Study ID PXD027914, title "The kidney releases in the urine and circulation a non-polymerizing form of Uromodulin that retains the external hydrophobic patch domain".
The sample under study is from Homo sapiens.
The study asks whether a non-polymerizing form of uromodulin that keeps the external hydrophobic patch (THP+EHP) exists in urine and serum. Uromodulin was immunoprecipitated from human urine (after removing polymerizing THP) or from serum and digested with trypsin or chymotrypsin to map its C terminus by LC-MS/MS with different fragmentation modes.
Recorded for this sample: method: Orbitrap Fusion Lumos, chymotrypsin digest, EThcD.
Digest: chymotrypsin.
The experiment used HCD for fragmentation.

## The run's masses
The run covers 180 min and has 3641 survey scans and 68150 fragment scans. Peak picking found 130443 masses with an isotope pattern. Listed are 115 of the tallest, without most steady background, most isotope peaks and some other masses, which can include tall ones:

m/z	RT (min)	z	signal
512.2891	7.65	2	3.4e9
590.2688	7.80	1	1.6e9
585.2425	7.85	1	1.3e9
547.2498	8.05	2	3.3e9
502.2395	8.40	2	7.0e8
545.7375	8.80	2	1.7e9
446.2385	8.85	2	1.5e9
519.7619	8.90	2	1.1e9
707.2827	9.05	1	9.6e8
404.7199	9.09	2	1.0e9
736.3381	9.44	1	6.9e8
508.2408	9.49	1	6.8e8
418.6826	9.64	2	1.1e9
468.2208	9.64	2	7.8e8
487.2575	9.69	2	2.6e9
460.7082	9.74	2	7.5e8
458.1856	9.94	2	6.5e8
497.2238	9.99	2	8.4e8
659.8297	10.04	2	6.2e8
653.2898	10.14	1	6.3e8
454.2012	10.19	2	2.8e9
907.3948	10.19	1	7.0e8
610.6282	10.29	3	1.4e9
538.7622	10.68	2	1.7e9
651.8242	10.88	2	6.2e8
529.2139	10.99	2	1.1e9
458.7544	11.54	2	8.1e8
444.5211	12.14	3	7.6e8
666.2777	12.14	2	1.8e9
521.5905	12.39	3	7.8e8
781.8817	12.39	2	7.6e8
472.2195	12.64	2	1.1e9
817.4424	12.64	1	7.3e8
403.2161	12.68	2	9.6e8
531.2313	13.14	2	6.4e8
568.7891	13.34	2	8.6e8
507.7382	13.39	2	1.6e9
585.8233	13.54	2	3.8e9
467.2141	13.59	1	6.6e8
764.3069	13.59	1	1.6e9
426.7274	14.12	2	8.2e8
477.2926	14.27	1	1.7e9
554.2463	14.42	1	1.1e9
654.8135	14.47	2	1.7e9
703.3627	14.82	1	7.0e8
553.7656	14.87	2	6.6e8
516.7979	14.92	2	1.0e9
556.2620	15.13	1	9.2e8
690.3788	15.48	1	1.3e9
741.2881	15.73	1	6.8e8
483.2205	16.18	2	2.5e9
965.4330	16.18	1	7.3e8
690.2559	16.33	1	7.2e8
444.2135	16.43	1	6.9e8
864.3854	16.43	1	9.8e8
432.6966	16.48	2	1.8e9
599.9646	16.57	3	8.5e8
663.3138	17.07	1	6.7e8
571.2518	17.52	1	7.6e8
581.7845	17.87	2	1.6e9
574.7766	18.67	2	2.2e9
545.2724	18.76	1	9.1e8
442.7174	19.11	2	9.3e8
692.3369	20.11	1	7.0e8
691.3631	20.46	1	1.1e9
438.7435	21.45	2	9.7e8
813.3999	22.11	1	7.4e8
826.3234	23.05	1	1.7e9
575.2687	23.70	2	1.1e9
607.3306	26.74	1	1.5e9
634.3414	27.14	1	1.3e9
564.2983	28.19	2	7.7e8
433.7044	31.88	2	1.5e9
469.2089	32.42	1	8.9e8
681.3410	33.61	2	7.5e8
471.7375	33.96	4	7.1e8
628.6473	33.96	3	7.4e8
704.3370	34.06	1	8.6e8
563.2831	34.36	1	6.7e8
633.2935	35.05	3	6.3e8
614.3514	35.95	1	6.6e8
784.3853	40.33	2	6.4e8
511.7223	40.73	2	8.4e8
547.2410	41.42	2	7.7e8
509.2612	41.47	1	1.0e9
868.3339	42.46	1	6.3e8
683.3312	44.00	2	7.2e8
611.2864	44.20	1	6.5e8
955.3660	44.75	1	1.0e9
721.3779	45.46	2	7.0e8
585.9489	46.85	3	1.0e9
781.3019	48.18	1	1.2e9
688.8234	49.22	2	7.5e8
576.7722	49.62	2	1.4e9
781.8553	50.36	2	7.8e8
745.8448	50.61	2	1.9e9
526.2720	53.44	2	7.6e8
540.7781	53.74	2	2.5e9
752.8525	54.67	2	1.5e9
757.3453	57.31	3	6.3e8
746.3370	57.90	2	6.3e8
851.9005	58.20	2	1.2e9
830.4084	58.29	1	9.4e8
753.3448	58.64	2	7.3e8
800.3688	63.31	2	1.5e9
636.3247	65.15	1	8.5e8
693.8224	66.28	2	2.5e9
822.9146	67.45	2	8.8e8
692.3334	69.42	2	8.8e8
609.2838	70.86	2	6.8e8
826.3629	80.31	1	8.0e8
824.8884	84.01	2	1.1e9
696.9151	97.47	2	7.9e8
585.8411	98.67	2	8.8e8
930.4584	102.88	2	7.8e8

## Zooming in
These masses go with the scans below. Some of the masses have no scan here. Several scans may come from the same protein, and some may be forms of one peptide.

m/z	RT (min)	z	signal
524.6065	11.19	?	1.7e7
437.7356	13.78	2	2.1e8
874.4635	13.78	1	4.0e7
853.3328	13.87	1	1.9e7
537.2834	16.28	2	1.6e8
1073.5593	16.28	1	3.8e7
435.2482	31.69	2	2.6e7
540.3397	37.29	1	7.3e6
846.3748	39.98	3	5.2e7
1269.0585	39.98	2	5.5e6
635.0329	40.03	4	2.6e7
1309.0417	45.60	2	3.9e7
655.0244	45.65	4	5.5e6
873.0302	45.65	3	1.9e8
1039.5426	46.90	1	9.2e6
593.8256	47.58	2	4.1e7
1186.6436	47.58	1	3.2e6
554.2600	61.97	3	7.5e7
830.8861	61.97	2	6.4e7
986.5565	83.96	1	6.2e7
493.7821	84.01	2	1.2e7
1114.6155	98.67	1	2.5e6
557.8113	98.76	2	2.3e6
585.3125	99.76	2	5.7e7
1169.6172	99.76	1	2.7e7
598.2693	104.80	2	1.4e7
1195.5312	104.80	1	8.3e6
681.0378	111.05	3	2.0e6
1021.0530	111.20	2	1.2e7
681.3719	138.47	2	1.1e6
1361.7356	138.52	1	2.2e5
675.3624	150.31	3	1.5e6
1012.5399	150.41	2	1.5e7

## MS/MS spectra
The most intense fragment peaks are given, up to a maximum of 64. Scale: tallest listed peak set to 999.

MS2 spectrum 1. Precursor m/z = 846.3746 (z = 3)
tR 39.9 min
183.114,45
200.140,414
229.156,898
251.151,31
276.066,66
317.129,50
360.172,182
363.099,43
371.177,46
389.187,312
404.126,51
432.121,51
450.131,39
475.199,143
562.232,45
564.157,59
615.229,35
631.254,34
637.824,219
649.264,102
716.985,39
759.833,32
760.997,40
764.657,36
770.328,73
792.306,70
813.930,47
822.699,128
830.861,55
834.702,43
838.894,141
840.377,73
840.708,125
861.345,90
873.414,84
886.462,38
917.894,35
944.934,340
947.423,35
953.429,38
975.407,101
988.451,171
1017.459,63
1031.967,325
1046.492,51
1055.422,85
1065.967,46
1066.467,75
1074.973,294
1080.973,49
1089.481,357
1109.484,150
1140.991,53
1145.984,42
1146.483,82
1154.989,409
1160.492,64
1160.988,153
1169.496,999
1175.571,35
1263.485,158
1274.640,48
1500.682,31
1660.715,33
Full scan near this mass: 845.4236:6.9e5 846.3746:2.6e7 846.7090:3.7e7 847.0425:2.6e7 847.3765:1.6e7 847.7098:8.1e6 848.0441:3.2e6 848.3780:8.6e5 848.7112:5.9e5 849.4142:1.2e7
Interpretation: AKC(cam)DSSPDSAEDVRKVC(cam)QDC(cam)PL (very high)
Identified fragments:
y20^2 1169.50
y2 229.16
b2 200.14
b20^2 1154.99
y19^2 1089.48
y16^2 944.93
y18^2 1031.97
y3 389.19
b19^2 1074.97
y10^2 637.82
b3 360.17
y17^2 988.45
b12 1263.49
y20-NH3^2 1160.99
b4 475.20
y14^2 838.89
y21^3 822.70
parent-NH3^3 840.71
b6 649.26
b8 861.35
b16^2 873.41
b20-NH3^2 1146.48
b19-NH3^2 1066.47
parent-H2O^3 840.38
y6 792.31
C(cam)D internal 276.07
y20-H2O^2 1160.49
b18^2 1017.46
C(cam)QDC(cam) internal 564.16
C(cam)QD internal 404.13
y19-NH3^2 1080.97
y10 1274.64
y3-H2O 371.18
b19-H2O^2 1065.97
b2-NH3 183.11
b5 562.23
C(cam)DS internal 363.10
b20-H2O^2 1145.98
C(cam)DSS internal 450.13
b17^2 953.43
y9 1175.57
PDSAED internal 615.23
b6-H2O 631.25
b14^2 759.83

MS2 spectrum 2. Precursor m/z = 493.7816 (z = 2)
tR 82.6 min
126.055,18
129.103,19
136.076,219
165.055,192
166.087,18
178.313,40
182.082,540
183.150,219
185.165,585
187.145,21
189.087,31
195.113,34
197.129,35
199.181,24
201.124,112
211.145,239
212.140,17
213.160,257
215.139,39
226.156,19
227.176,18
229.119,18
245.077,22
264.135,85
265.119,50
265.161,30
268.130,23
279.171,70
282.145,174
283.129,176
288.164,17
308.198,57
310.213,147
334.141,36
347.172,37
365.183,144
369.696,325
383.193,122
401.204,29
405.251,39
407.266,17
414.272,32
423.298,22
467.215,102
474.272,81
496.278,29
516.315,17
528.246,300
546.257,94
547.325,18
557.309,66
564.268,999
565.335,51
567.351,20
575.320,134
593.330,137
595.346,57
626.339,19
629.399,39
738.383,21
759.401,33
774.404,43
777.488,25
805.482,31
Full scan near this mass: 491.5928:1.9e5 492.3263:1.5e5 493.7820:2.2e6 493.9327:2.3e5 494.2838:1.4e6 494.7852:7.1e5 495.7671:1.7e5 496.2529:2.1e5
Interpretation: LVPLPPSTY (very high)
Identified fragments:
y5 564.27
a2 185.17
y1 182.08
b2 213.16
PL internal 211.15
immonium Y 136.08
PL-CO internal 183.15
y2 283.13
PPS internal 282.15
b3 310.21
PLPPST internal 593.33
PPST internal 383.19
y4 467.22
y5-H2O 546.26
PPS-H2O internal 264.14
PLP internal 308.20
y2-H2O 265.12
y7 774.40
PLPP internal 405.25
VP internal 197.13
PP internal 195.11
ST internal 189.09
b8 805.48
a8 777.49
b4 423.30
VPLP internal 407.27

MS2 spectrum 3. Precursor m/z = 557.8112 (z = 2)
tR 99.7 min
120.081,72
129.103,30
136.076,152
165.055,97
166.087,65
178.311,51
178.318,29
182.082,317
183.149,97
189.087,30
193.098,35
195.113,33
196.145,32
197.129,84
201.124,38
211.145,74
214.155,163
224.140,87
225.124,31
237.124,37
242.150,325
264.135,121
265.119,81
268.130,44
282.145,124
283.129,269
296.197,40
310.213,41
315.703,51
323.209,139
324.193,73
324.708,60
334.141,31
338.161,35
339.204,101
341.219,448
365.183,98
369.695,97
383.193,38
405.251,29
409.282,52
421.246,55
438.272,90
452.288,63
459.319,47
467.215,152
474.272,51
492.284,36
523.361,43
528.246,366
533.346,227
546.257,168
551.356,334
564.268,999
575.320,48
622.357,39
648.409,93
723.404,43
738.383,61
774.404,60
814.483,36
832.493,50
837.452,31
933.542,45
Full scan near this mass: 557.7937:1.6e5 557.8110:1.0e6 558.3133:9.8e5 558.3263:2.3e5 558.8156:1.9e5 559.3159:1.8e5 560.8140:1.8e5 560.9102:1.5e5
Against scan 2, the neutral mass is about 128.06 Da heavier. Shared peaks include scan 2's y1, y2, y4, y5 and y7. Shifted by that mass: scan 2's b2 to 341.22 (b3 here), b3 to 438.27 (b4 here), b4 to 551.36 (b5 here), b8 to 933.54 (b9 here).
Interpretation: QLVPLPPSTY (very high)
Identified fragments:
y5 564.27
b3 341.22
b5 551.36
b2 242.15
y1 182.08
y2 283.13
b5-H2O 533.35
y5-H2O 546.26
a2 214.16
immonium Y 136.08
y4 467.22
b3-H2O 323.21
PPS internal 282.15
PPS-H2O internal 264.14
PL-CO internal 183.15
b6 648.41
b4 438.27
b2-H2O 224.14
VP internal 197.13
y2-H2O 265.12
PL internal 211.15
b3-NH3 324.19
y7 774.40
b4-NH3 421.25
b8 832.49
b9 933.54
a5 523.36
LVP internal 310.21
PPST internal 383.19
PLPPS internal 492.28
b8-H2O 814.48
PP internal 195.11
b2-NH3 225.12
ST internal 189.09
PLPP internal 405.25

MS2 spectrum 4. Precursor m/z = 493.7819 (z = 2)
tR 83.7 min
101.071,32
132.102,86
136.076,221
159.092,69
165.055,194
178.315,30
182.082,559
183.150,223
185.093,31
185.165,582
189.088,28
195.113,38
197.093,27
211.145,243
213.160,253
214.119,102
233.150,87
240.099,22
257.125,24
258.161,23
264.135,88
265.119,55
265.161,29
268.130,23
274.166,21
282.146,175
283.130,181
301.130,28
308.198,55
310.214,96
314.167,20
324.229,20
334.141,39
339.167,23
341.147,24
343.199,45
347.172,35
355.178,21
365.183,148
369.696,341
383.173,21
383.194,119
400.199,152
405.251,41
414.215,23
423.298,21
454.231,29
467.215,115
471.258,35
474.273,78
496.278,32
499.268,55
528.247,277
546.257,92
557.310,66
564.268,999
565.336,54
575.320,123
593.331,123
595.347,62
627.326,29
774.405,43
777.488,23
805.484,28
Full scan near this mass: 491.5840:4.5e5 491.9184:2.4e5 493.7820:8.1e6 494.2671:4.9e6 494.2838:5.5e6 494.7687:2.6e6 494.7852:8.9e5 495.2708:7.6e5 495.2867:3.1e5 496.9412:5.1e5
The same precursor as scan 2. Shared peaks include that scan's b3, b4, b8, y1, y2, y4, y5 and y7.
Interpretation: LVPLPPSTY (very high)
Identified fragments:
y5 564.27
a2 185.17
y1 182.08
b2 213.16
PL internal 211.15
PL-CO internal 183.15
immonium Y 136.08
y2 283.13
PPS internal 282.15
PLPPST internal 593.33
PPST internal 383.19
y4 467.22
b3 310.21
y5-H2O 546.26
PPS-H2O internal 264.14
PLP internal 308.20
y2-H2O 265.12
y7 774.41
PLPP internal 405.25
PP internal 195.11
PS internal 185.09
ST internal 189.09
b8 805.48
a8 777.49
b4 423.30

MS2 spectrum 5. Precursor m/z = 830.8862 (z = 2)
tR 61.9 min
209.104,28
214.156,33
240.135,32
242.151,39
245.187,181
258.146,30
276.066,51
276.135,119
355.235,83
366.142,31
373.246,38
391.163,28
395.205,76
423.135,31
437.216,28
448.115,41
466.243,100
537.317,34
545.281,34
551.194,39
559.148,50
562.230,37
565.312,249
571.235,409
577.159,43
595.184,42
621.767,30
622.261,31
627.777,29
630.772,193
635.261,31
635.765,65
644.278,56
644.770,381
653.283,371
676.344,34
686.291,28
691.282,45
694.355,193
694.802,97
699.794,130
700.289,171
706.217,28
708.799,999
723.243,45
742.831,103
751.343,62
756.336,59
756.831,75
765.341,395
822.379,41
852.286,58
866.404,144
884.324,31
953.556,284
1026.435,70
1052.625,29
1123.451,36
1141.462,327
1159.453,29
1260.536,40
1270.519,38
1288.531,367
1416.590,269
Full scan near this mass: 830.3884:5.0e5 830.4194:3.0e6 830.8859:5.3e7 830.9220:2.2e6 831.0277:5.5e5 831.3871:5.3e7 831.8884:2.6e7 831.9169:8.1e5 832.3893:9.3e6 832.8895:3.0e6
Interpretation: KEHAVEGDC(cam)DFQLL (very high)
Identified fragments:
b12^2 708.80
b10^2 571.24
b13^2 765.34
b11^2 644.77
b11 1288.53
b10 1141.46
b12 1416.59
b5 565.31
b6 694.36
y2 245.19
b12-NH3^2 700.29
b8 866.40
b12-H2O^2 699.79
FQ internal 276.14
b4 466.24
y3-H2O 355.24
b3 395.21
b13-NH3^2 756.83
b9 1026.44
b11-H2O^2 635.77
b13-H2O^2 756.34
DC(cam) internal 276.07
parent-NH3^2 822.38
GDC(cam)D internal 448.12
a11 1260.54
C(cam)DFQ internal 551.19
QL internal 242.15
b11-H2O 1270.52
y3 373.25
b10-H2O^2 562.23
b10-H2O 1123.45
a5 537.32
b6-H2O 676.34
QL-CO internal 214.16
b2-H2O 240.14
C(cam)DF internal 423.14
b2 258.15
DFQ internal 391.16
EHAV internal 437.22
HA internal 209.10

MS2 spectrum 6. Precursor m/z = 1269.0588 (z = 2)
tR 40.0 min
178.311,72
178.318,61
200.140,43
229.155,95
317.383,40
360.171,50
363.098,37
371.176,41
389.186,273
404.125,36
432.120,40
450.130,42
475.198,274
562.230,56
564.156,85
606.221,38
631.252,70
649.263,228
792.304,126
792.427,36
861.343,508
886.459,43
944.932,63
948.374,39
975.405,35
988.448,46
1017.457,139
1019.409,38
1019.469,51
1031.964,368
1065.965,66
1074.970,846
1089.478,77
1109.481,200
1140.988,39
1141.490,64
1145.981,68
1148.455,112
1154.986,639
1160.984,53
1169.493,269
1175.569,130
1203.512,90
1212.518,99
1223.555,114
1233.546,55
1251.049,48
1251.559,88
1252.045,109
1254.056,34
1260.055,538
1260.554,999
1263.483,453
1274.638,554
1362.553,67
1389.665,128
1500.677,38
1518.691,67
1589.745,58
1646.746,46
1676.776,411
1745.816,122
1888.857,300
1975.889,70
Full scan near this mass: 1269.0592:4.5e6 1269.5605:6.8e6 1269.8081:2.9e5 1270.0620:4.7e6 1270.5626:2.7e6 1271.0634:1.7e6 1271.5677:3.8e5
Same neutral mass as scan 1, in a different charge state and at about the same time. Shared peaks include scan 1's y6, y9, y10, y16^2, y17^2, y18^2, y19^2 and y20^2.
Interpretation: AKC(cam)DSSPDSAEDVRKVC(cam)QDC(cam)PL (very high)
Identified fragments:
parent-NH3^2 1260.55
b19^2 1074.97
b20^2 1154.99
y10 1274.64
parent-H2O^2 1260.06
b8 861.34
b12 1263.48
y14 1676.78
y18^2 1031.96
y16 1888.86
b4 475.20
y3 389.19
y20^2 1169.49
b6 649.26
b18^2 1017.46
y9 1175.57
y11 1389.67
y6 792.30
b16 1745.82
b11 1148.46
y2 229.16
b21^2 1203.51
C(cam)QDC(cam) internal 564.16
y19^2 1089.48
b6-H2O 631.25
y17 1975.89
b20-H2O^2 1145.98
b13 1362.55
b19-H2O^2 1065.97
y16^2 944.93
y13 1589.75
b5 562.23
y21^2 1233.55
y20-NH3^2 1160.98
y8 1019.47
b3 360.17
b15 1646.75
y17^2 988.45
b2 200.14
C(cam)DSS internal 450.13
y3-H2O 371.18
b9 948.37
b10 1019.41
C(cam)DS internal 363.10
C(cam)QD internal 404.13

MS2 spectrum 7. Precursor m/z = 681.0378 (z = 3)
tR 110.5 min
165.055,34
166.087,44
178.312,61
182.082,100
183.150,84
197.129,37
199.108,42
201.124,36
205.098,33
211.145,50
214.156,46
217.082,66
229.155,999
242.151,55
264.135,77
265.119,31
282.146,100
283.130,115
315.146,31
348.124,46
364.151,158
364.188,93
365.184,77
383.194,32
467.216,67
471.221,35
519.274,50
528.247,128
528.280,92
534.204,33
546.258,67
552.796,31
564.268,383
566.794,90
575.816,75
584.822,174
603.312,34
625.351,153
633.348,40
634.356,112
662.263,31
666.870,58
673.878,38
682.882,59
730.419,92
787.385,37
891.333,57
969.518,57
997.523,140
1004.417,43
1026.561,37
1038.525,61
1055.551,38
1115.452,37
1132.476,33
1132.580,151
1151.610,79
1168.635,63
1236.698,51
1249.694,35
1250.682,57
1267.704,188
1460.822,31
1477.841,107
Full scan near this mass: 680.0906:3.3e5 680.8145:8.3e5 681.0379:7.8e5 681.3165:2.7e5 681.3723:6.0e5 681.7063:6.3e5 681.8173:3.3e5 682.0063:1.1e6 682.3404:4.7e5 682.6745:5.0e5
Against scan 3, the neutral mass is about 926.48 Da heavier. Shared peaks include that scan's b2, y1, y2, y4 and y5. Shifted by that mass: scan 3's b3 to 1267.70 (b11 here), b5 to 1477.84 (b13 here).
Interpretation: QLEEISRAQLVPLPPSTY (very high)
Identified fragments:
y5 564.27
b11 1267.70
b10^2 584.82
b11-H2O^2 625.35
y2 283.13
b11^2 634.36
b13 1477.84
PPS internal 282.15
y1 182.08
b13-H2O^2 730.42
b9^2 528.28
PL-CO internal 183.15
b10-NH3 1151.61
PPS-H2O internal 264.14
b10-H2O^2 575.82
y5-H2O 546.26
y4 467.22
b10 1168.64
b9-NH3 1038.53
b12^2 682.88
b11-NH3 1250.68
b2 242.15
PL internal 211.15
b9-H2O^2 519.27
a2 214.16
b9 1055.55
b12-H2O^2 673.88
VP internal 197.13
IS internal 201.12
b11-H2O 1249.69
PPST internal 383.19
y2-H2O 265.12
b13-NH3 1460.82

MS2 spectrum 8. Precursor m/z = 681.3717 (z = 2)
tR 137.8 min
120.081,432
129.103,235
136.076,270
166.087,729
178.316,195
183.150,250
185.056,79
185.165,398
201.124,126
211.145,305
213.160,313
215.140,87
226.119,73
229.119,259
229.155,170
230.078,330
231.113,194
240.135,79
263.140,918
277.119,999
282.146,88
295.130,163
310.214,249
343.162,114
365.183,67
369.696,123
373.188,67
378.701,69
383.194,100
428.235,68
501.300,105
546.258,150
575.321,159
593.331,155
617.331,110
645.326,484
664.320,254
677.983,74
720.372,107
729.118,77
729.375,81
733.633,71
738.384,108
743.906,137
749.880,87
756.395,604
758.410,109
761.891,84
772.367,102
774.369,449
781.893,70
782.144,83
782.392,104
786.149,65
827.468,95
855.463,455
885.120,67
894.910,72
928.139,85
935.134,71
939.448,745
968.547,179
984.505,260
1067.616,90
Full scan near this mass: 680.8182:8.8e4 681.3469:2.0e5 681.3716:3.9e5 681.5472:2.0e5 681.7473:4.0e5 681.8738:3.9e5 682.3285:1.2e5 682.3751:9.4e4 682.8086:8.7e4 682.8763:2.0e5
Against scan 4, the neutral mass is about 375.18 Da heavier. The peaks in common include scan 4's b2 and b3. Shifted by that mass: scan 4's y5 to 939.45 (y8 here).
Interpretation: LVPLPPSTYVEF (very high)
Identified fragments:
y2-H2O 277.12
y8 939.45
y1 166.09
PPSTYV internal 645.33
immonium F 120.08
a2 185.17
b2 213.16
immonium Y 136.08
b3 310.21
b9 968.55
y2 295.13
PLPPST internal 593.33
PPSTY internal 546.26
PPST internal 383.19
b10 1067.62
PPS internal 282.15

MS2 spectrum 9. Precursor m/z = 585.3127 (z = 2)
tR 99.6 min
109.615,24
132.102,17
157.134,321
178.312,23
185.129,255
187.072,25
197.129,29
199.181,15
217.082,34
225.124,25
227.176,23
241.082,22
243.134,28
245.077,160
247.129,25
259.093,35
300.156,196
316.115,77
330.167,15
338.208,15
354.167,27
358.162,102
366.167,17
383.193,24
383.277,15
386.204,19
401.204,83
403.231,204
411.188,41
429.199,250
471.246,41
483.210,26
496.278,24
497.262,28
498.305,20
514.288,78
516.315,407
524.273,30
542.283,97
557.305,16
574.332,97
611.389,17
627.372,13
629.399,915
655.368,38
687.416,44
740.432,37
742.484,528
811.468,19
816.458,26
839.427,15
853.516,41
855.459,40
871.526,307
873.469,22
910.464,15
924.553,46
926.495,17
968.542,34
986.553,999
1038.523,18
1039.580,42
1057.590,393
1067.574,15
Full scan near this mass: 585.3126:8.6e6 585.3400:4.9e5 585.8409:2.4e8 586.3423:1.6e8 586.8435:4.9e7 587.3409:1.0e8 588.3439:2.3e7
Interpretation: (pyro)-QLEEISRAQL (high)
Identified fragments:
y5 574.33
y6 687.42
a2 197.13
y2-NH3 243.13
b3 354.17
y7 816.46
b4 483.21
b2 225.12
b9 1038.52
y1 132.10
y5-NH3 557.31
b7 839.43
b8 910.46
Probable second peptide in the scan: LADEIIIRDL/2 at m/z 585.84, with b2 185.13, y2 247.13, b3 300.16, y3 403.23, b4 429.20, y4 516.32, b5 542.28, y5 629.40, b6 655.37, y6 742.48, y7 871.53, b8 924.55, y8 986.55, b9 1039.58, y9 1057.59

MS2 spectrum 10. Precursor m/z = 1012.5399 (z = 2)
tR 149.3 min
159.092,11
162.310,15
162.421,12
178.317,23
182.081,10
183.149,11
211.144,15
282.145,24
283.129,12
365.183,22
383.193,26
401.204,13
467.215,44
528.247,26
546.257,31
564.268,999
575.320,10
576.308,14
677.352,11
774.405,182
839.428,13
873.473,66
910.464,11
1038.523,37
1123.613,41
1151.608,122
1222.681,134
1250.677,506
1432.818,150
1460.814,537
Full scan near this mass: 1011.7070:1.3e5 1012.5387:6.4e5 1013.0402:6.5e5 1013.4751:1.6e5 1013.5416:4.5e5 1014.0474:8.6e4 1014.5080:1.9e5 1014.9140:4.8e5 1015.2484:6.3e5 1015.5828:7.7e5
Relative to scan 7, the neutral mass is about 17.03 Da lighter. Shared peaks include scan 7's y1, y2, y4 and y5. Shifted by that mass, divided by the ion's charge: that scan's b9 to 1038.52, b10 to 1151.61, b10^2 to 576.31, b11 to 1250.68, b13 to 1460.81.
Interpretation: (pyro)-QLEEISRAQLVPLPPSTY (very high)
Identified fragments:
y5 564.27
b13 1460.81
b11 1250.68
y7 774.41
a13 1432.82
a11 1222.68
b10 1151.61
y8 873.47
y4 467.22
a10 1123.61
b9 1038.52
y5-H2O 546.26
PPST internal 383.19
PPS internal 282.15
PL internal 211.14
b10^2 576.31
b7 839.43
y2 283.13
b8 910.46
y6 677.35
PL-CO internal 183.15
y1 182.08

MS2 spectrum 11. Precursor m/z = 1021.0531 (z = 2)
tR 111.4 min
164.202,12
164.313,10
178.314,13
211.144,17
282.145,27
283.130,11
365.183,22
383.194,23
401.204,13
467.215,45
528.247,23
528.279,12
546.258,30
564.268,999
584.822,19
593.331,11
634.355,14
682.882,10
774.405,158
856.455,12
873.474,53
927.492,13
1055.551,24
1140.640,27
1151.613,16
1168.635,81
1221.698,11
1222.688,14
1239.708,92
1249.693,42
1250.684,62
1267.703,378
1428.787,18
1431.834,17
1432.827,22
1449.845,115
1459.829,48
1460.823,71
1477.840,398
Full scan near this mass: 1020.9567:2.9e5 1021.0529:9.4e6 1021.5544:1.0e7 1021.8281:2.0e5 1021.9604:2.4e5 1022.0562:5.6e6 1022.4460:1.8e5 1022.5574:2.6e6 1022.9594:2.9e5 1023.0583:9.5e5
Same neutral mass as scan 7, in a different charge state. Recurring here: scan 7's b10^2, b11, b11^2, b12^2, b13, y2, y4 and y5.
Interpretation: QLEEISRAQLVPLPPSTY (very high)
Identified fragments:
y5 564.27
b13 1477.84
b11 1267.70
y7 774.41
a13 1449.85
a11 1239.71
b10 1168.64
b13-NH3 1460.82
b11-NH3 1250.68
y8 873.47
b13-H2O 1459.83
y4 467.22
b11-H2O 1249.69
y5-H2O 546.26
PPS internal 282.15
a10 1140.64
b9 1055.55
PPST internal 383.19
b10^2 584.82
y13 1428.79
PL internal 211.14
b10-NH3 1151.61
b11^2 634.36
b8 927.49
b9^2 528.28
b7 856.46
y2 283.13
PLPPST internal 593.33
b12^2 682.88

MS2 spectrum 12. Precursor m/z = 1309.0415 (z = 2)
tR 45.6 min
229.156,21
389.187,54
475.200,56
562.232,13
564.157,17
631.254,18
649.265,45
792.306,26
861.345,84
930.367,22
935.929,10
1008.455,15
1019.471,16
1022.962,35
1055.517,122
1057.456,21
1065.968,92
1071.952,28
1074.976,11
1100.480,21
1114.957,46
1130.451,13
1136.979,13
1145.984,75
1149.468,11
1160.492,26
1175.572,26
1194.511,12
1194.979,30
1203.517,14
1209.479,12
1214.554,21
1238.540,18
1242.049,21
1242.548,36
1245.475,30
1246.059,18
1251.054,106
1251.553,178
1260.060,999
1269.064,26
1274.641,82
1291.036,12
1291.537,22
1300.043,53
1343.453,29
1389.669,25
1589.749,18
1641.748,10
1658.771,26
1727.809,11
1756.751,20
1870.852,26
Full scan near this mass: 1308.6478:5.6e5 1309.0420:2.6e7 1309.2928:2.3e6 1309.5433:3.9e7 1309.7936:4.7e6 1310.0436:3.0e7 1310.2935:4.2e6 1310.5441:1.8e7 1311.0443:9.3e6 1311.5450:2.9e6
Against scan 6, this peptide measures about 79.97 Da heavier. The peaks in common include scan 6's y2, y3, y6, y8, y9, y10, y11 and y13. Shifted by that mass, divided by the ion's charge: scan 6's b12 to 1343.45, b19^2 to 1114.96, b20^2 to 1194.98, y14 to 1756.75, y18^2 to 1071.95.
Interpretation: AKC(cam)DSSPDS(ph)AEDVRKVC(cam)QDC(cam)PL (very high)
Identified fragments:
parent-H3PO4^2 1260.06
b19-H3PO4^2 1065.97
b8 861.35
y10 1274.64
b20-H3PO4^2 1145.98
b4 475.20
y3 389.19
parent-H2O^2 1300.04
b19^2 1114.96
b6 649.27
y18-H3PO4^2 1022.96
b20^2 1194.98
b12-H3PO4 1245.48
b12 1343.45
y18^2 1071.95
y9 1175.57
y20-H3PO4^2 1160.49
y16-H3PO4 1870.85
y14-H3PO4 1658.77
y6 792.31
y11 1389.67
b9-H3PO4 930.37
y2 229.16
y14 1756.75
b6-H2O 631.25
y13 1589.75
C(cam)QDC(cam) internal 564.16
y8 1019.47
b18-H3PO4^2 1008.46
b5 562.23
b11-H3PO4 1130.45
y20^2 1209.48
b21-H3PO4^2 1194.51
b16-H3PO4 1727.81
y16-H3PO4^2 935.93

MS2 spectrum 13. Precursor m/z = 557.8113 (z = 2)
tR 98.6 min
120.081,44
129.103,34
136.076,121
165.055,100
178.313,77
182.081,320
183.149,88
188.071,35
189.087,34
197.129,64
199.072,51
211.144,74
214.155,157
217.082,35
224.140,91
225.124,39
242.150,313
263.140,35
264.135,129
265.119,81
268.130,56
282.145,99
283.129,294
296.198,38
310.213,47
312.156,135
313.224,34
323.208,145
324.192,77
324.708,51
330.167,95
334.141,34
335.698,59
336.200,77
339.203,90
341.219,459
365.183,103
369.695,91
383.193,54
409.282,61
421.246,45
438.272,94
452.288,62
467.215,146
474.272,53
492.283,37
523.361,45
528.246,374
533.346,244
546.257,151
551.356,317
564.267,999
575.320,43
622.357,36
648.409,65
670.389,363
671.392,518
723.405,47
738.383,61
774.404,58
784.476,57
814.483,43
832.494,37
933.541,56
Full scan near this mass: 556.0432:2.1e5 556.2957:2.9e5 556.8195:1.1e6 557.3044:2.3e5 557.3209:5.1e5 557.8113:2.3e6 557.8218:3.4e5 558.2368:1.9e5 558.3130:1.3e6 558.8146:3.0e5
Same precursor as scan 3. The peaks in common include that scan's b6, b8, b9, y1, y2, y4, y5 and y7.
Interpretation: QLVPLPPSTY (very high)
Identified fragments:
y5 564.27
b3 341.22
y1 182.08
b5 551.36
b2 242.15
y2 283.13
b5-H2O 533.35
a2 214.16
y5-H2O 546.26
y4 467.22
b3-H2O 323.21
PPS-H2O internal 264.14
immonium Y 136.08
PPS internal 282.15
b4 438.27
b2-H2O 224.14
PL-CO internal 183.15
y2-H2O 265.12
b3-NH3 324.19
PL internal 211.14
b6 648.41
VP internal 197.13
y7 774.40
b9 933.54
PPST internal 383.19
LVP internal 310.21
b4-NH3 421.25
a5 523.36
b8-H2O 814.48
b2-NH3 225.12
PLPPS internal 492.28
b8 832.49
ST internal 189.09
a3 313.22

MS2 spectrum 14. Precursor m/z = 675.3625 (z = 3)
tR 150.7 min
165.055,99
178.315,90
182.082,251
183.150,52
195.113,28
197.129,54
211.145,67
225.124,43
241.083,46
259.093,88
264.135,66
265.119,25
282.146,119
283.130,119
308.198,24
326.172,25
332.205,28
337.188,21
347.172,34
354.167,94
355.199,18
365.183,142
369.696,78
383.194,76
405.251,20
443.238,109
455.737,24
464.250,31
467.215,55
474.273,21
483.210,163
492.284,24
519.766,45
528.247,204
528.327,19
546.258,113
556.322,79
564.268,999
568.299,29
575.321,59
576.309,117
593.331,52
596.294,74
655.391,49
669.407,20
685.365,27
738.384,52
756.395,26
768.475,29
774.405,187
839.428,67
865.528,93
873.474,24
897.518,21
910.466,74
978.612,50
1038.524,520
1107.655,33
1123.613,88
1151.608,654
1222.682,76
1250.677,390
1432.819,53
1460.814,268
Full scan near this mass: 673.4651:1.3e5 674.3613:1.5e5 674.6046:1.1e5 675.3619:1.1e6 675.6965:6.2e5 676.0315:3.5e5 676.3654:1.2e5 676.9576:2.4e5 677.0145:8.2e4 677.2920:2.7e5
The same neutral mass as scan 10, at another charge. Shared peaks include that scan's b11, b13, y1, y2, y4, y5, y7 and y8.
Interpretation: (pyro)-QLEEISRAQLVPLPPSTY (very high)
Identified fragments:
y5 564.27
b10 1151.61
b9 1038.52
b11 1250.68
b13 1460.81
y1 182.08
y7 774.41
b4 483.21
PPS internal 282.15
y2 283.13
b10^2 576.31
y5-H2O 546.26
SRAQ internal 443.24
b3 354.17
EE internal 259.09
a10 1123.61
a11 1222.68
PPST internal 383.19
b8 910.47
b5 596.29
b7 839.43
PL internal 211.15
PPS-H2O internal 264.14
y4 467.22
a2 197.13
a13 1432.82
PLPPST internal 593.33
PL-CO internal 183.15
EE-H2O internal 241.08
b9^2 519.77
b2 225.12
a5 568.30
PP internal 195.11
y7-H2O 756.40
a3 326.17
y2-H2O 265.12
PLP internal 308.20
b8^2 455.74
PLPPS internal 492.28
y8 873.47
PLPP internal 405.25

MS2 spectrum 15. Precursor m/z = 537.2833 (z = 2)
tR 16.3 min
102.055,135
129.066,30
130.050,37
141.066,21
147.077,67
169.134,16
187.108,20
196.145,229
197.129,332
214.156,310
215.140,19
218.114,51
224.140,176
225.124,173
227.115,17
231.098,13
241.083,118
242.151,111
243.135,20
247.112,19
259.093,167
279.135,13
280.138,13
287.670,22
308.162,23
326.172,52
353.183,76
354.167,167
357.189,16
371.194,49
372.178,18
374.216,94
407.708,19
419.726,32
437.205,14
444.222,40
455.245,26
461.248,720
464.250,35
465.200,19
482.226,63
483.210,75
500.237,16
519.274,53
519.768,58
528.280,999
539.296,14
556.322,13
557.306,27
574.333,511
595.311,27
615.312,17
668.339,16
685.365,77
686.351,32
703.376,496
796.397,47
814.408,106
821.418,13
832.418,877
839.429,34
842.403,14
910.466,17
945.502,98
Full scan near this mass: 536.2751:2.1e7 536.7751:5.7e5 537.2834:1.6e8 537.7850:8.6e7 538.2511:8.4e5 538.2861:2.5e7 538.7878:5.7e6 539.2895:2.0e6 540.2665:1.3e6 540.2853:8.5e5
Interpretation: QLEEISRAQ (very high)
Identified fragments:
parent-H2O^2 528.28
y7 832.42
y4 461.25
y5 574.33
y6 703.38
a2 214.16
b2-H2O 224.14
b2-NH3 225.12
EE internal 259.09
b3-NH3 354.17
immonium E 102.06
EE-H2O internal 241.08
b2 242.15
y7-H2O 814.41
y8 945.50
y3 374.22
y6-H2O 685.37
b3-H2O 353.18
b4-NH3 483.21
y1 147.08
b4-H2O 482.23
y2 218.11
b3 371.19
y4-NH3 444.22
y1-NH3 130.05
b8^2 464.25
b7-NH3 839.43
b7-H2O^2 419.73
y6-NH3 686.35
y1-H2O 129.07
y5-NH3 557.31
b5-H2O 595.31
b8-H2O^2 455.25
y5^2 287.67
LE internal 243.14
LE-CO internal 215.14
y7-H2O^2 407.71
LEE internal 372.18
b8-NH3 910.47
y3-NH3 357.19
b4 500.24
y5-H2O 556.32
EE-CO internal 231.10

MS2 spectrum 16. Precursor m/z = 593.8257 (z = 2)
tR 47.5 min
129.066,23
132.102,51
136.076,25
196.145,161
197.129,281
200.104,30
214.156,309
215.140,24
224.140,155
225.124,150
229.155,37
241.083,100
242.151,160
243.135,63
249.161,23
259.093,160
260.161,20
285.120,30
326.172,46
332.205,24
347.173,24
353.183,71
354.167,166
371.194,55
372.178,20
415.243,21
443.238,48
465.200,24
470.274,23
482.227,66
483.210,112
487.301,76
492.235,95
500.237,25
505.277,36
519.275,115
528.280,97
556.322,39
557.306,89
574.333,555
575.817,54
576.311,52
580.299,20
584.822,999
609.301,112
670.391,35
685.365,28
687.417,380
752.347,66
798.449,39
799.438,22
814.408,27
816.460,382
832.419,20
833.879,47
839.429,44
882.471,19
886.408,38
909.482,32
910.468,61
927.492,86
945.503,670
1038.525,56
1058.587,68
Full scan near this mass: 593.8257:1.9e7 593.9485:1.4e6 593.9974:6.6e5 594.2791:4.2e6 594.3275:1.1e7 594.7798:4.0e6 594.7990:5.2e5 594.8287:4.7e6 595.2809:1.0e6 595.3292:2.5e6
Compared with scan 9, the neutral mass is about 17.03 Da heavier. The peaks in common include scan 9's y1, y5, y6 and y7. Moved by the same mass: scan 9's b2 to 242.15, b3 to 371.19, b4 to 500.24, b8 to 927.49.
Interpretation: QLEEISRAQL (very high)
Identified fragments:
parent-H2O^2 584.82
y8 945.50
y5 574.33
y7 816.46
y6 687.42
a2 214.16
b3-NH3 354.17
b2 242.15
EE internal 259.09
b2-H2O 224.14
b2-NH3 225.12
b9-H2O^2 519.28
b4-NH3 483.21
EE-H2O internal 241.08
b9^2 528.28
y5-NH3 557.31
b8 927.49
y4 487.30
b3-H2O 353.18
y9 1058.59
b4-H2O 482.23
y2-NH3 243.14
b8-NH3 910.47
b9-NH3 1038.53
b3 371.19
y1 132.10
SRAQ internal 443.24
b7-NH3 839.43
y7-H2O 798.45
y5-H2O 556.32
y6-NH3 670.39
b8-H2O 909.48
AQ internal 200.10
b4 500.24
y4-NH3 470.27
y7-NH3 799.44
y2 260.16
LEE internal 372.18

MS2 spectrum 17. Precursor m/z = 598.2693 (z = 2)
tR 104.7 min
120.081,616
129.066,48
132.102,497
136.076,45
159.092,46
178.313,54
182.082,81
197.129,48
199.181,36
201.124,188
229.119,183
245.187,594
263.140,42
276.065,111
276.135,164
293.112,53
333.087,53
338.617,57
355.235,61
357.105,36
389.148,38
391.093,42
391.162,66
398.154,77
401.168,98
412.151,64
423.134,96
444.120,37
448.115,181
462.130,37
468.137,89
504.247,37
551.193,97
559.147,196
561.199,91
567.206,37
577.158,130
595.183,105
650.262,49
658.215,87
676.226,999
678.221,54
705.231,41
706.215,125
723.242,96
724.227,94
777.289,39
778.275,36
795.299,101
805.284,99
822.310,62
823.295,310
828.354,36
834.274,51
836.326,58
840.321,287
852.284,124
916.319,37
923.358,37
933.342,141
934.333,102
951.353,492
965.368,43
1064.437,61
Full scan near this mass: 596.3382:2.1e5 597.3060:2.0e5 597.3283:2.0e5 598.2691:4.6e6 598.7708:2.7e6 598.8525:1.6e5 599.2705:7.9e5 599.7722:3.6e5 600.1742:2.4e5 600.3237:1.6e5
Compared with scan 5, this peptide measures about 465.23 Da lighter. Recurring here: scan 5's y2. Moved by the same mass: scan 5's b6 to 229.12 (b2 here), b8 to 401.17 (b4 here), b9 to 561.20 (b5 here), b10 to 676.23 (b6 here), b11 to 823.30 (b7 here).
Interpretation: VEGDC(cam)DFQLL (very high)
Identified fragments:
b6 676.23
immonium F 120.08
y2 245.19
y1 132.10
b8 951.35
b7 823.30
a2 201.12
b2 229.12
GDC(cam)D internal 448.12
FQ internal 276.14
b8-H2O 933.34
DC(cam) internal 276.07
b8-NH3 934.33
a7 795.30
b7-H2O 805.28
b4 401.17
C(cam)DFQ internal 551.19
C(cam)DF internal 423.13
b5 561.20
b6-H2O 658.22
DFQ internal 391.16
b9 1064.44
y3-H2O 355.24
GDC(cam) internal 333.09
DC(cam)D internal 391.09
a8 923.36
DFQL internal 504.25
EGDC(cam) internal 462.13

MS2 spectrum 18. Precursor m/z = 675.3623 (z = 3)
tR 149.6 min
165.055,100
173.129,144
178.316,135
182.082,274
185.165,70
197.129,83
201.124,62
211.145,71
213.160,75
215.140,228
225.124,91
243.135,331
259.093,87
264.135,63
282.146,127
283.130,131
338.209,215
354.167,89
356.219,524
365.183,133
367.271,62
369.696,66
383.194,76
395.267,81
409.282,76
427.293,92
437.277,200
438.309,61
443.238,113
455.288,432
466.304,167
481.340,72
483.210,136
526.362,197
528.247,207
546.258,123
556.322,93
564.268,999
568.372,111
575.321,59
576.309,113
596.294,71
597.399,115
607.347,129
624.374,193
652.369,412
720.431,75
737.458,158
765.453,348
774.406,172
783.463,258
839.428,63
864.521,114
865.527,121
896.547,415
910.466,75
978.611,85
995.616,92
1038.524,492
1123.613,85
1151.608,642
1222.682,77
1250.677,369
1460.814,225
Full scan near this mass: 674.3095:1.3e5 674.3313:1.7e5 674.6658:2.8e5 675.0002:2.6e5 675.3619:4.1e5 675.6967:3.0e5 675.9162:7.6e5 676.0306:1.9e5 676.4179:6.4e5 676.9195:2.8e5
The same neutral mass as scan 10, at another charge and at about the same time. Shared peaks include that scan's b10, b10^2, b11, b13, y1, y2, y5 and y7.
Interpretation: (pyro)-QLEEISRAQLVPLPPSTY (very high)
Identified fragments:
y5 564.27
b10 1151.61
b9 1038.52
b11 1250.68
y1 182.08
b13 1460.81
y7 774.41
b4 483.21
y2 283.13
PPS internal 282.15
y5-H2O 546.26
b10^2 576.31
SRAQ internal 443.24
b2 225.12
b3 354.17
a10 1123.61
a2 197.13
a11 1222.68
PPST internal 383.19
b8 910.47
b5 596.29
PPS-H2O internal 264.14
b7 839.43

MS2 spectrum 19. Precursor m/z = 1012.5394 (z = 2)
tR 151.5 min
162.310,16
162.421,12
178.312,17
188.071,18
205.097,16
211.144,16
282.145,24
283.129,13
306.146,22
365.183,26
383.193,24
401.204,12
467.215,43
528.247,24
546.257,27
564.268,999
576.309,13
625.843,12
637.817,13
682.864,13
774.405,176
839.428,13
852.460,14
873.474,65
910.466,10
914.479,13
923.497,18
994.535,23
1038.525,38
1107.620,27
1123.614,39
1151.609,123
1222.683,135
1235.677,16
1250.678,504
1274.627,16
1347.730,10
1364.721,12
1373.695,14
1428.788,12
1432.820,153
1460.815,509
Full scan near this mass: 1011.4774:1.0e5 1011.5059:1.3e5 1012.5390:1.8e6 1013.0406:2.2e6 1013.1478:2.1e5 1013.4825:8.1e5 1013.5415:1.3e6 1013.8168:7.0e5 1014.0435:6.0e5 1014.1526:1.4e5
Same neutral mass as scan 18, in a different charge state, but 2 min later. Shared peaks include scan 18's b9, b10, b10^2, b11, b13, y2, y5 and y7.
Interpretation: (pyro)-QLEEISRAQLVPLPPSTY (very high)
Identified fragments:
y5 564.27
b13 1460.82
b11 1250.68
y7 774.41
a13 1432.82
a11 1222.68
b10 1151.61
y8 873.47
y4 467.22
a10 1123.61
b9 1038.53
y5-H2O 546.26
PPS internal 282.15
PPST internal 383.19
PL internal 211.14
b7 839.43
b10^2 576.31
y2 283.13
y13 1428.79
b11^2 625.84
b8 910.47
b12 1347.73

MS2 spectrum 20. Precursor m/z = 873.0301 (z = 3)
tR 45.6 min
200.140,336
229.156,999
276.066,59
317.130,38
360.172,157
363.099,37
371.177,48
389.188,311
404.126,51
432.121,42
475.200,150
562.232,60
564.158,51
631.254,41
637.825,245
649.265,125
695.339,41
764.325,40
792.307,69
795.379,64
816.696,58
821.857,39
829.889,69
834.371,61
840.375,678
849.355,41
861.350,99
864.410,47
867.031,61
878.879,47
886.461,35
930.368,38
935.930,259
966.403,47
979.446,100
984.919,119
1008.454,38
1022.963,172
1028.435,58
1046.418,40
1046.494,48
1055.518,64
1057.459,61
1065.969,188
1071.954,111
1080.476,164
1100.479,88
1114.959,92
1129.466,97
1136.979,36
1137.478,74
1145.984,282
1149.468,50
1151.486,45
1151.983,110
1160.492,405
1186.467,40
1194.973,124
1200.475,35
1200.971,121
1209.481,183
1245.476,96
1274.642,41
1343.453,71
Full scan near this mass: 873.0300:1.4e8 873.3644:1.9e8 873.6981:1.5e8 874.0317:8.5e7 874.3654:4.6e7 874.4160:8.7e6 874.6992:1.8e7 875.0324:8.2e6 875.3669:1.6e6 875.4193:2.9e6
Same neutral mass as scan 12, at another charge and at about the same time. Shared peaks include scan 12's b19^2, b20^2, y2, y3, y6, y10, y18^2 and y20^2.
Interpretation: AKC(cam)DSSPDS(ph)AEDVRKVC(cam)QDC(cam)PL (very high)
Identified fragments:
y2 229.16
parent-H3PO4^3 840.38
y20-H3PO4^2 1160.49
b2 200.14
y3 389.19
b20-H3PO4^2 1145.98
y16-H3PO4^2 935.93
y10^2 637.83
b19-H3PO4^2 1065.97
y20^2 1209.48
y18-H3PO4^2 1022.96
y19-H3PO4^2 1080.48
b3 360.17
b4 475.20
b6 649.27
b20^2 1194.97
y20-NH3^2 1200.97
y16^2 984.92
y18^2 1071.95
y17-H3PO4^2 979.45
b8 861.35
y19^2 1129.47
b12-H3PO4 1245.48
b19^2 1114.96
b12 1343.45
y6 792.31
y14-H3PO4^2 829.89
y13^2 795.38
parent-H2O^3 867.03
b5 562.23
C(cam)D internal 276.07
y17^2 1028.44
C(cam)QD internal 404.13
C(cam)QDC(cam) internal 564.16
y3-H2O 371.18
b16-H3PO4^2 864.41
y14^2 878.88
y21^3 849.36
b6-H2O 631.25
y10 1274.64
y11^2 695.34
b20-NH3^2 1186.47
b18-H3PO4^2 1008.45
b9-H3PO4 930.37
C(cam)DS internal 363.10
y20-H2O^2 1200.48

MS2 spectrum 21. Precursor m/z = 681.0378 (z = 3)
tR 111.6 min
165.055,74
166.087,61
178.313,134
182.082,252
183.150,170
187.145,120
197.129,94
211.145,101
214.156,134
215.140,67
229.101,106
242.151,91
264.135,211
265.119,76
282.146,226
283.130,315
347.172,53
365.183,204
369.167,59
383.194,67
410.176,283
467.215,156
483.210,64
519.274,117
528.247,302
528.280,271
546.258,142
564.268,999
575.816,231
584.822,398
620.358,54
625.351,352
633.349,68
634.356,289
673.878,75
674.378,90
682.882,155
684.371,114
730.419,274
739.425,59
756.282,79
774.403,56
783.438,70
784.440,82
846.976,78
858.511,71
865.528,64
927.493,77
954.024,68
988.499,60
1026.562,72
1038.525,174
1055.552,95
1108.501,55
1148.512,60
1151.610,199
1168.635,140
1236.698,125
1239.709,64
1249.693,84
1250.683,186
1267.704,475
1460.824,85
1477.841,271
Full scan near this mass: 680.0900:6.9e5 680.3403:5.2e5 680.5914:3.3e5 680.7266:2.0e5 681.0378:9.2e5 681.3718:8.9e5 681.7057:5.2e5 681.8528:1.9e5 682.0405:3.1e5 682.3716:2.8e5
The same precursor as scan 7. The peaks in common include that scan's b11, b11^2, b12^2, b13, y1, y2, y4 and y5.
Interpretation: QLEEISRAQLVPLPPSTY (very high)
Identified fragments:
y5 564.27
b11 1267.70
b10^2 584.82
b11-H2O^2 625.35
y2 283.13
b11^2 634.36
b13-H2O^2 730.42
b13 1477.84
b9^2 528.28
y1 182.08
b10-H2O^2 575.82
PPS internal 282.15
PPS-H2O internal 264.14
b10-NH3 1151.61
b11-NH3 1250.68
b9-NH3 1038.53
PL-CO internal 183.15
y4 467.22
b12^2 682.88
y5-H2O 546.26
b10 1168.64
a2 214.16
b9-H2O^2 519.27
PL internal 211.15
b9 1055.55
VP internal 197.13
b2 242.15
b12-H2O^2 13C 674.38
b13-NH3 1460.82
b11-H2O 1249.69
b8 927.49
y2-H2O 265.12
b12-H2O^2 673.88
PPST internal 383.19
b4-NH3 483.21
a11 1239.71
b13^2 739.43
y7 774.40

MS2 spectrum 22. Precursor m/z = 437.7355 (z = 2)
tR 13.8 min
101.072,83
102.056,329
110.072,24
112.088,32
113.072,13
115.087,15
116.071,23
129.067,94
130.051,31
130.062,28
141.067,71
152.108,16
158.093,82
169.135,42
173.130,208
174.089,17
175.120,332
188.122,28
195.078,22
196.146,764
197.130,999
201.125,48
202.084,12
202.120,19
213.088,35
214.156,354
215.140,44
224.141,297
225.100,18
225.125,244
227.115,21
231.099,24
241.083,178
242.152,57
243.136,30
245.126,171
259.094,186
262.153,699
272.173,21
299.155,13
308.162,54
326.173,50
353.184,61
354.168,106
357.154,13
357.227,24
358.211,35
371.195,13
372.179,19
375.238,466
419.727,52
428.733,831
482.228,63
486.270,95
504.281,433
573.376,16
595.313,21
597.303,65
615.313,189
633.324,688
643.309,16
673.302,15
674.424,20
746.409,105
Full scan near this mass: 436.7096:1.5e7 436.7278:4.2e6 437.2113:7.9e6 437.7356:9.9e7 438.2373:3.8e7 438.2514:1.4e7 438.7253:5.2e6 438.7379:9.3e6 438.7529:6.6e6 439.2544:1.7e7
Against scan 15, this peptide measures about 199.10 Da lighter. The peaks in common include that scan's b2 and b3. Moved by the same mass: scan 15's y3 to 175.12 (y1 here), y4 to 262.15 (y2 here), y5 to 375.24 (y3 here), y6 to 504.28 (y4 here), y7 to 633.32 (y5 here).
Interpretation: QLEEISR (very high)
Identified fragments:
parent-H2O^2 428.73
y2 262.15
y5 633.32
y3 375.24
y4 504.28
a2 214.16
y1 175.12
immonium E 102.06
b2-H2O 224.14
b2-NH3 225.13
IS-CO internal 173.13
y5-H2O 615.31
EE internal 259.09
EE-H2O internal 241.08
y2-NH3 245.13
b3-NH3 354.17
y6 746.41
y4-H2O 486.27
a1 101.07
y1-NH3 158.09
b4-H2O 482.23
b3-H2O 353.18
b2 242.15
y5-H2O^2 308.16
IS internal 201.13
LE-CO internal 215.14
y3-NH3 358.21
immonium R-NH3 112.09
LE internal 243.14
EE-CO internal 231.10
y3-H2O 357.23
b5-H2O 595.31
LEE internal 372.18
b3 371.20

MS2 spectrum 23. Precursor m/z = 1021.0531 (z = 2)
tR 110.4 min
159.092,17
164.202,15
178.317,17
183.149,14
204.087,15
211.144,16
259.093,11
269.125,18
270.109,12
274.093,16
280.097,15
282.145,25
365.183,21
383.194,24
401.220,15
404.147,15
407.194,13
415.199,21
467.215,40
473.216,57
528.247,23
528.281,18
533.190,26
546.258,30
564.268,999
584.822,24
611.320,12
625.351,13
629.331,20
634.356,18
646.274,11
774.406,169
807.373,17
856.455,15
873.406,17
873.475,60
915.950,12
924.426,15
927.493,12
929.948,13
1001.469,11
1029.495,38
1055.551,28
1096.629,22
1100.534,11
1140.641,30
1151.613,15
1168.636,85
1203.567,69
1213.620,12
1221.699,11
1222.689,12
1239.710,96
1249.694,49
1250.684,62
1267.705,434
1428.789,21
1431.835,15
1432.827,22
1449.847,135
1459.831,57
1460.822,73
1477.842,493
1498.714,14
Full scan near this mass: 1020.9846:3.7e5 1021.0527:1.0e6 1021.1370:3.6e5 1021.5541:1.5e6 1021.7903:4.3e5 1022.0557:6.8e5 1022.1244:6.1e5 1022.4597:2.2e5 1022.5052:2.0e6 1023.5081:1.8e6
Same precursor as scan 11. Shared peaks include scan 11's b11, b11^2, b13, y4, y5, y7, y8 and y13.
Interpretation: QLEEISRAQLVPLPPSTY (high)
Identified fragments:
y5 564.27
b13 1477.84
b11 1267.71
y7 774.41
a13 1449.85
a11 1239.71
b10 1168.64
b13-NH3 1460.82
b11-NH3 1250.68
y8 873.48
b13-H2O 1459.83
b11-H2O 1249.69
y4 467.22
y5-H2O 546.26
a10 1140.64
b9 1055.55
PPS internal 282.15
PPST internal 383.19
b10^2 584.82
y13 1428.79
b11^2 634.36
b9^2 528.28
PL internal 211.14
b7 856.46
b10-NH3 1151.61
PL-CO internal 183.15
b11-H2O^2 625.35
b8 927.49
EE internal 259.09

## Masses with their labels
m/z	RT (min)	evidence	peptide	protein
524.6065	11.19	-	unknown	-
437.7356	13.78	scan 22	QLEEISR	AHSG
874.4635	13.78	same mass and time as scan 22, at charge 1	QLEEISR	AHSG
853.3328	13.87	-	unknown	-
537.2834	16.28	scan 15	QLEEISRAQ	AHSG
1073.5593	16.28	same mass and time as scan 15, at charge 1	QLEEISRAQ	AHSG
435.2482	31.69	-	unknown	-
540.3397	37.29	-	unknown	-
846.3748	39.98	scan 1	AKC(cam)DSSPDSAEDVRKVC(cam)QDC(cam)PL	AHSG
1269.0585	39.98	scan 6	AKC(cam)DSSPDSAEDVRKVC(cam)QDC(cam)PL	AHSG
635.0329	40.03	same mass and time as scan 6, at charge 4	AKC(cam)DSSPDSAEDVRKVC(cam)QDC(cam)PL	AHSG
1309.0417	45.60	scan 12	AKC(cam)DSSPDS(ph)AEDVRKVC(cam)QDC(cam)PL	AHSG
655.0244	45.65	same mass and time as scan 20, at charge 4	AKC(cam)DSSPDS(ph)AEDVRKVC(cam)QDC(cam)PL	AHSG
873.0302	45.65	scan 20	AKC(cam)DSSPDS(ph)AEDVRKVC(cam)QDC(cam)PL	AHSG
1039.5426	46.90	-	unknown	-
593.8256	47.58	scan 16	QLEEISRAQL	AHSG
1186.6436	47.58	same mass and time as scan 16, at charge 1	QLEEISRAQL	AHSG
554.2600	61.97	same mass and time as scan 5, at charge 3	KEHAVEGDC(cam)DFQLL	AHSG
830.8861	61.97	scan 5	KEHAVEGDC(cam)DFQLL	AHSG
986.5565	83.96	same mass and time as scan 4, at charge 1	LVPLPPSTY	AHSG
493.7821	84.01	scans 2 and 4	LVPLPPSTY	AHSG
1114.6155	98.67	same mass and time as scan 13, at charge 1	QLVPLPPSTY	AHSG
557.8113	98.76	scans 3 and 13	QLVPLPPSTY	AHSG
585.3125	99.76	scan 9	(pyro)-QLEEISRAQL	AHSG
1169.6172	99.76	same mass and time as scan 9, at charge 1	(pyro)-QLEEISRAQL	AHSG
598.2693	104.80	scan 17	VEGDC(cam)DFQLL	AHSG
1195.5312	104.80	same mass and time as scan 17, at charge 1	VEGDC(cam)DFQLL	AHSG
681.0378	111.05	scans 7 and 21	QLEEISRAQLVPLPPSTY	AHSG
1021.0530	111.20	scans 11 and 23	QLEEISRAQLVPLPPSTY	AHSG
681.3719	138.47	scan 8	LVPLPPSTYVEF	AHSG
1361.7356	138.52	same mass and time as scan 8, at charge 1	LVPLPPSTYVEF	AHSG
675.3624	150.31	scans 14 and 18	(pyro)-QLEEISRAQLVPLPPSTY	AHSG
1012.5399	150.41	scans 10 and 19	(pyro)-QLEEISRAQLVPLPPSTY	AHSG

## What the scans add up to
- Scans 1, 2, 3, 4, 5, 6, 7, 8, 9, 10, 11, 12, 13, 14, 15, 16, 17, 18, 19, 20, 21, 22 and 23: 10 peptides of Alpha-2-HS-glycoprotein (AHSG, P02765). These scans cover residues 106-119, 130-151 and 181-201 of its 367 residues.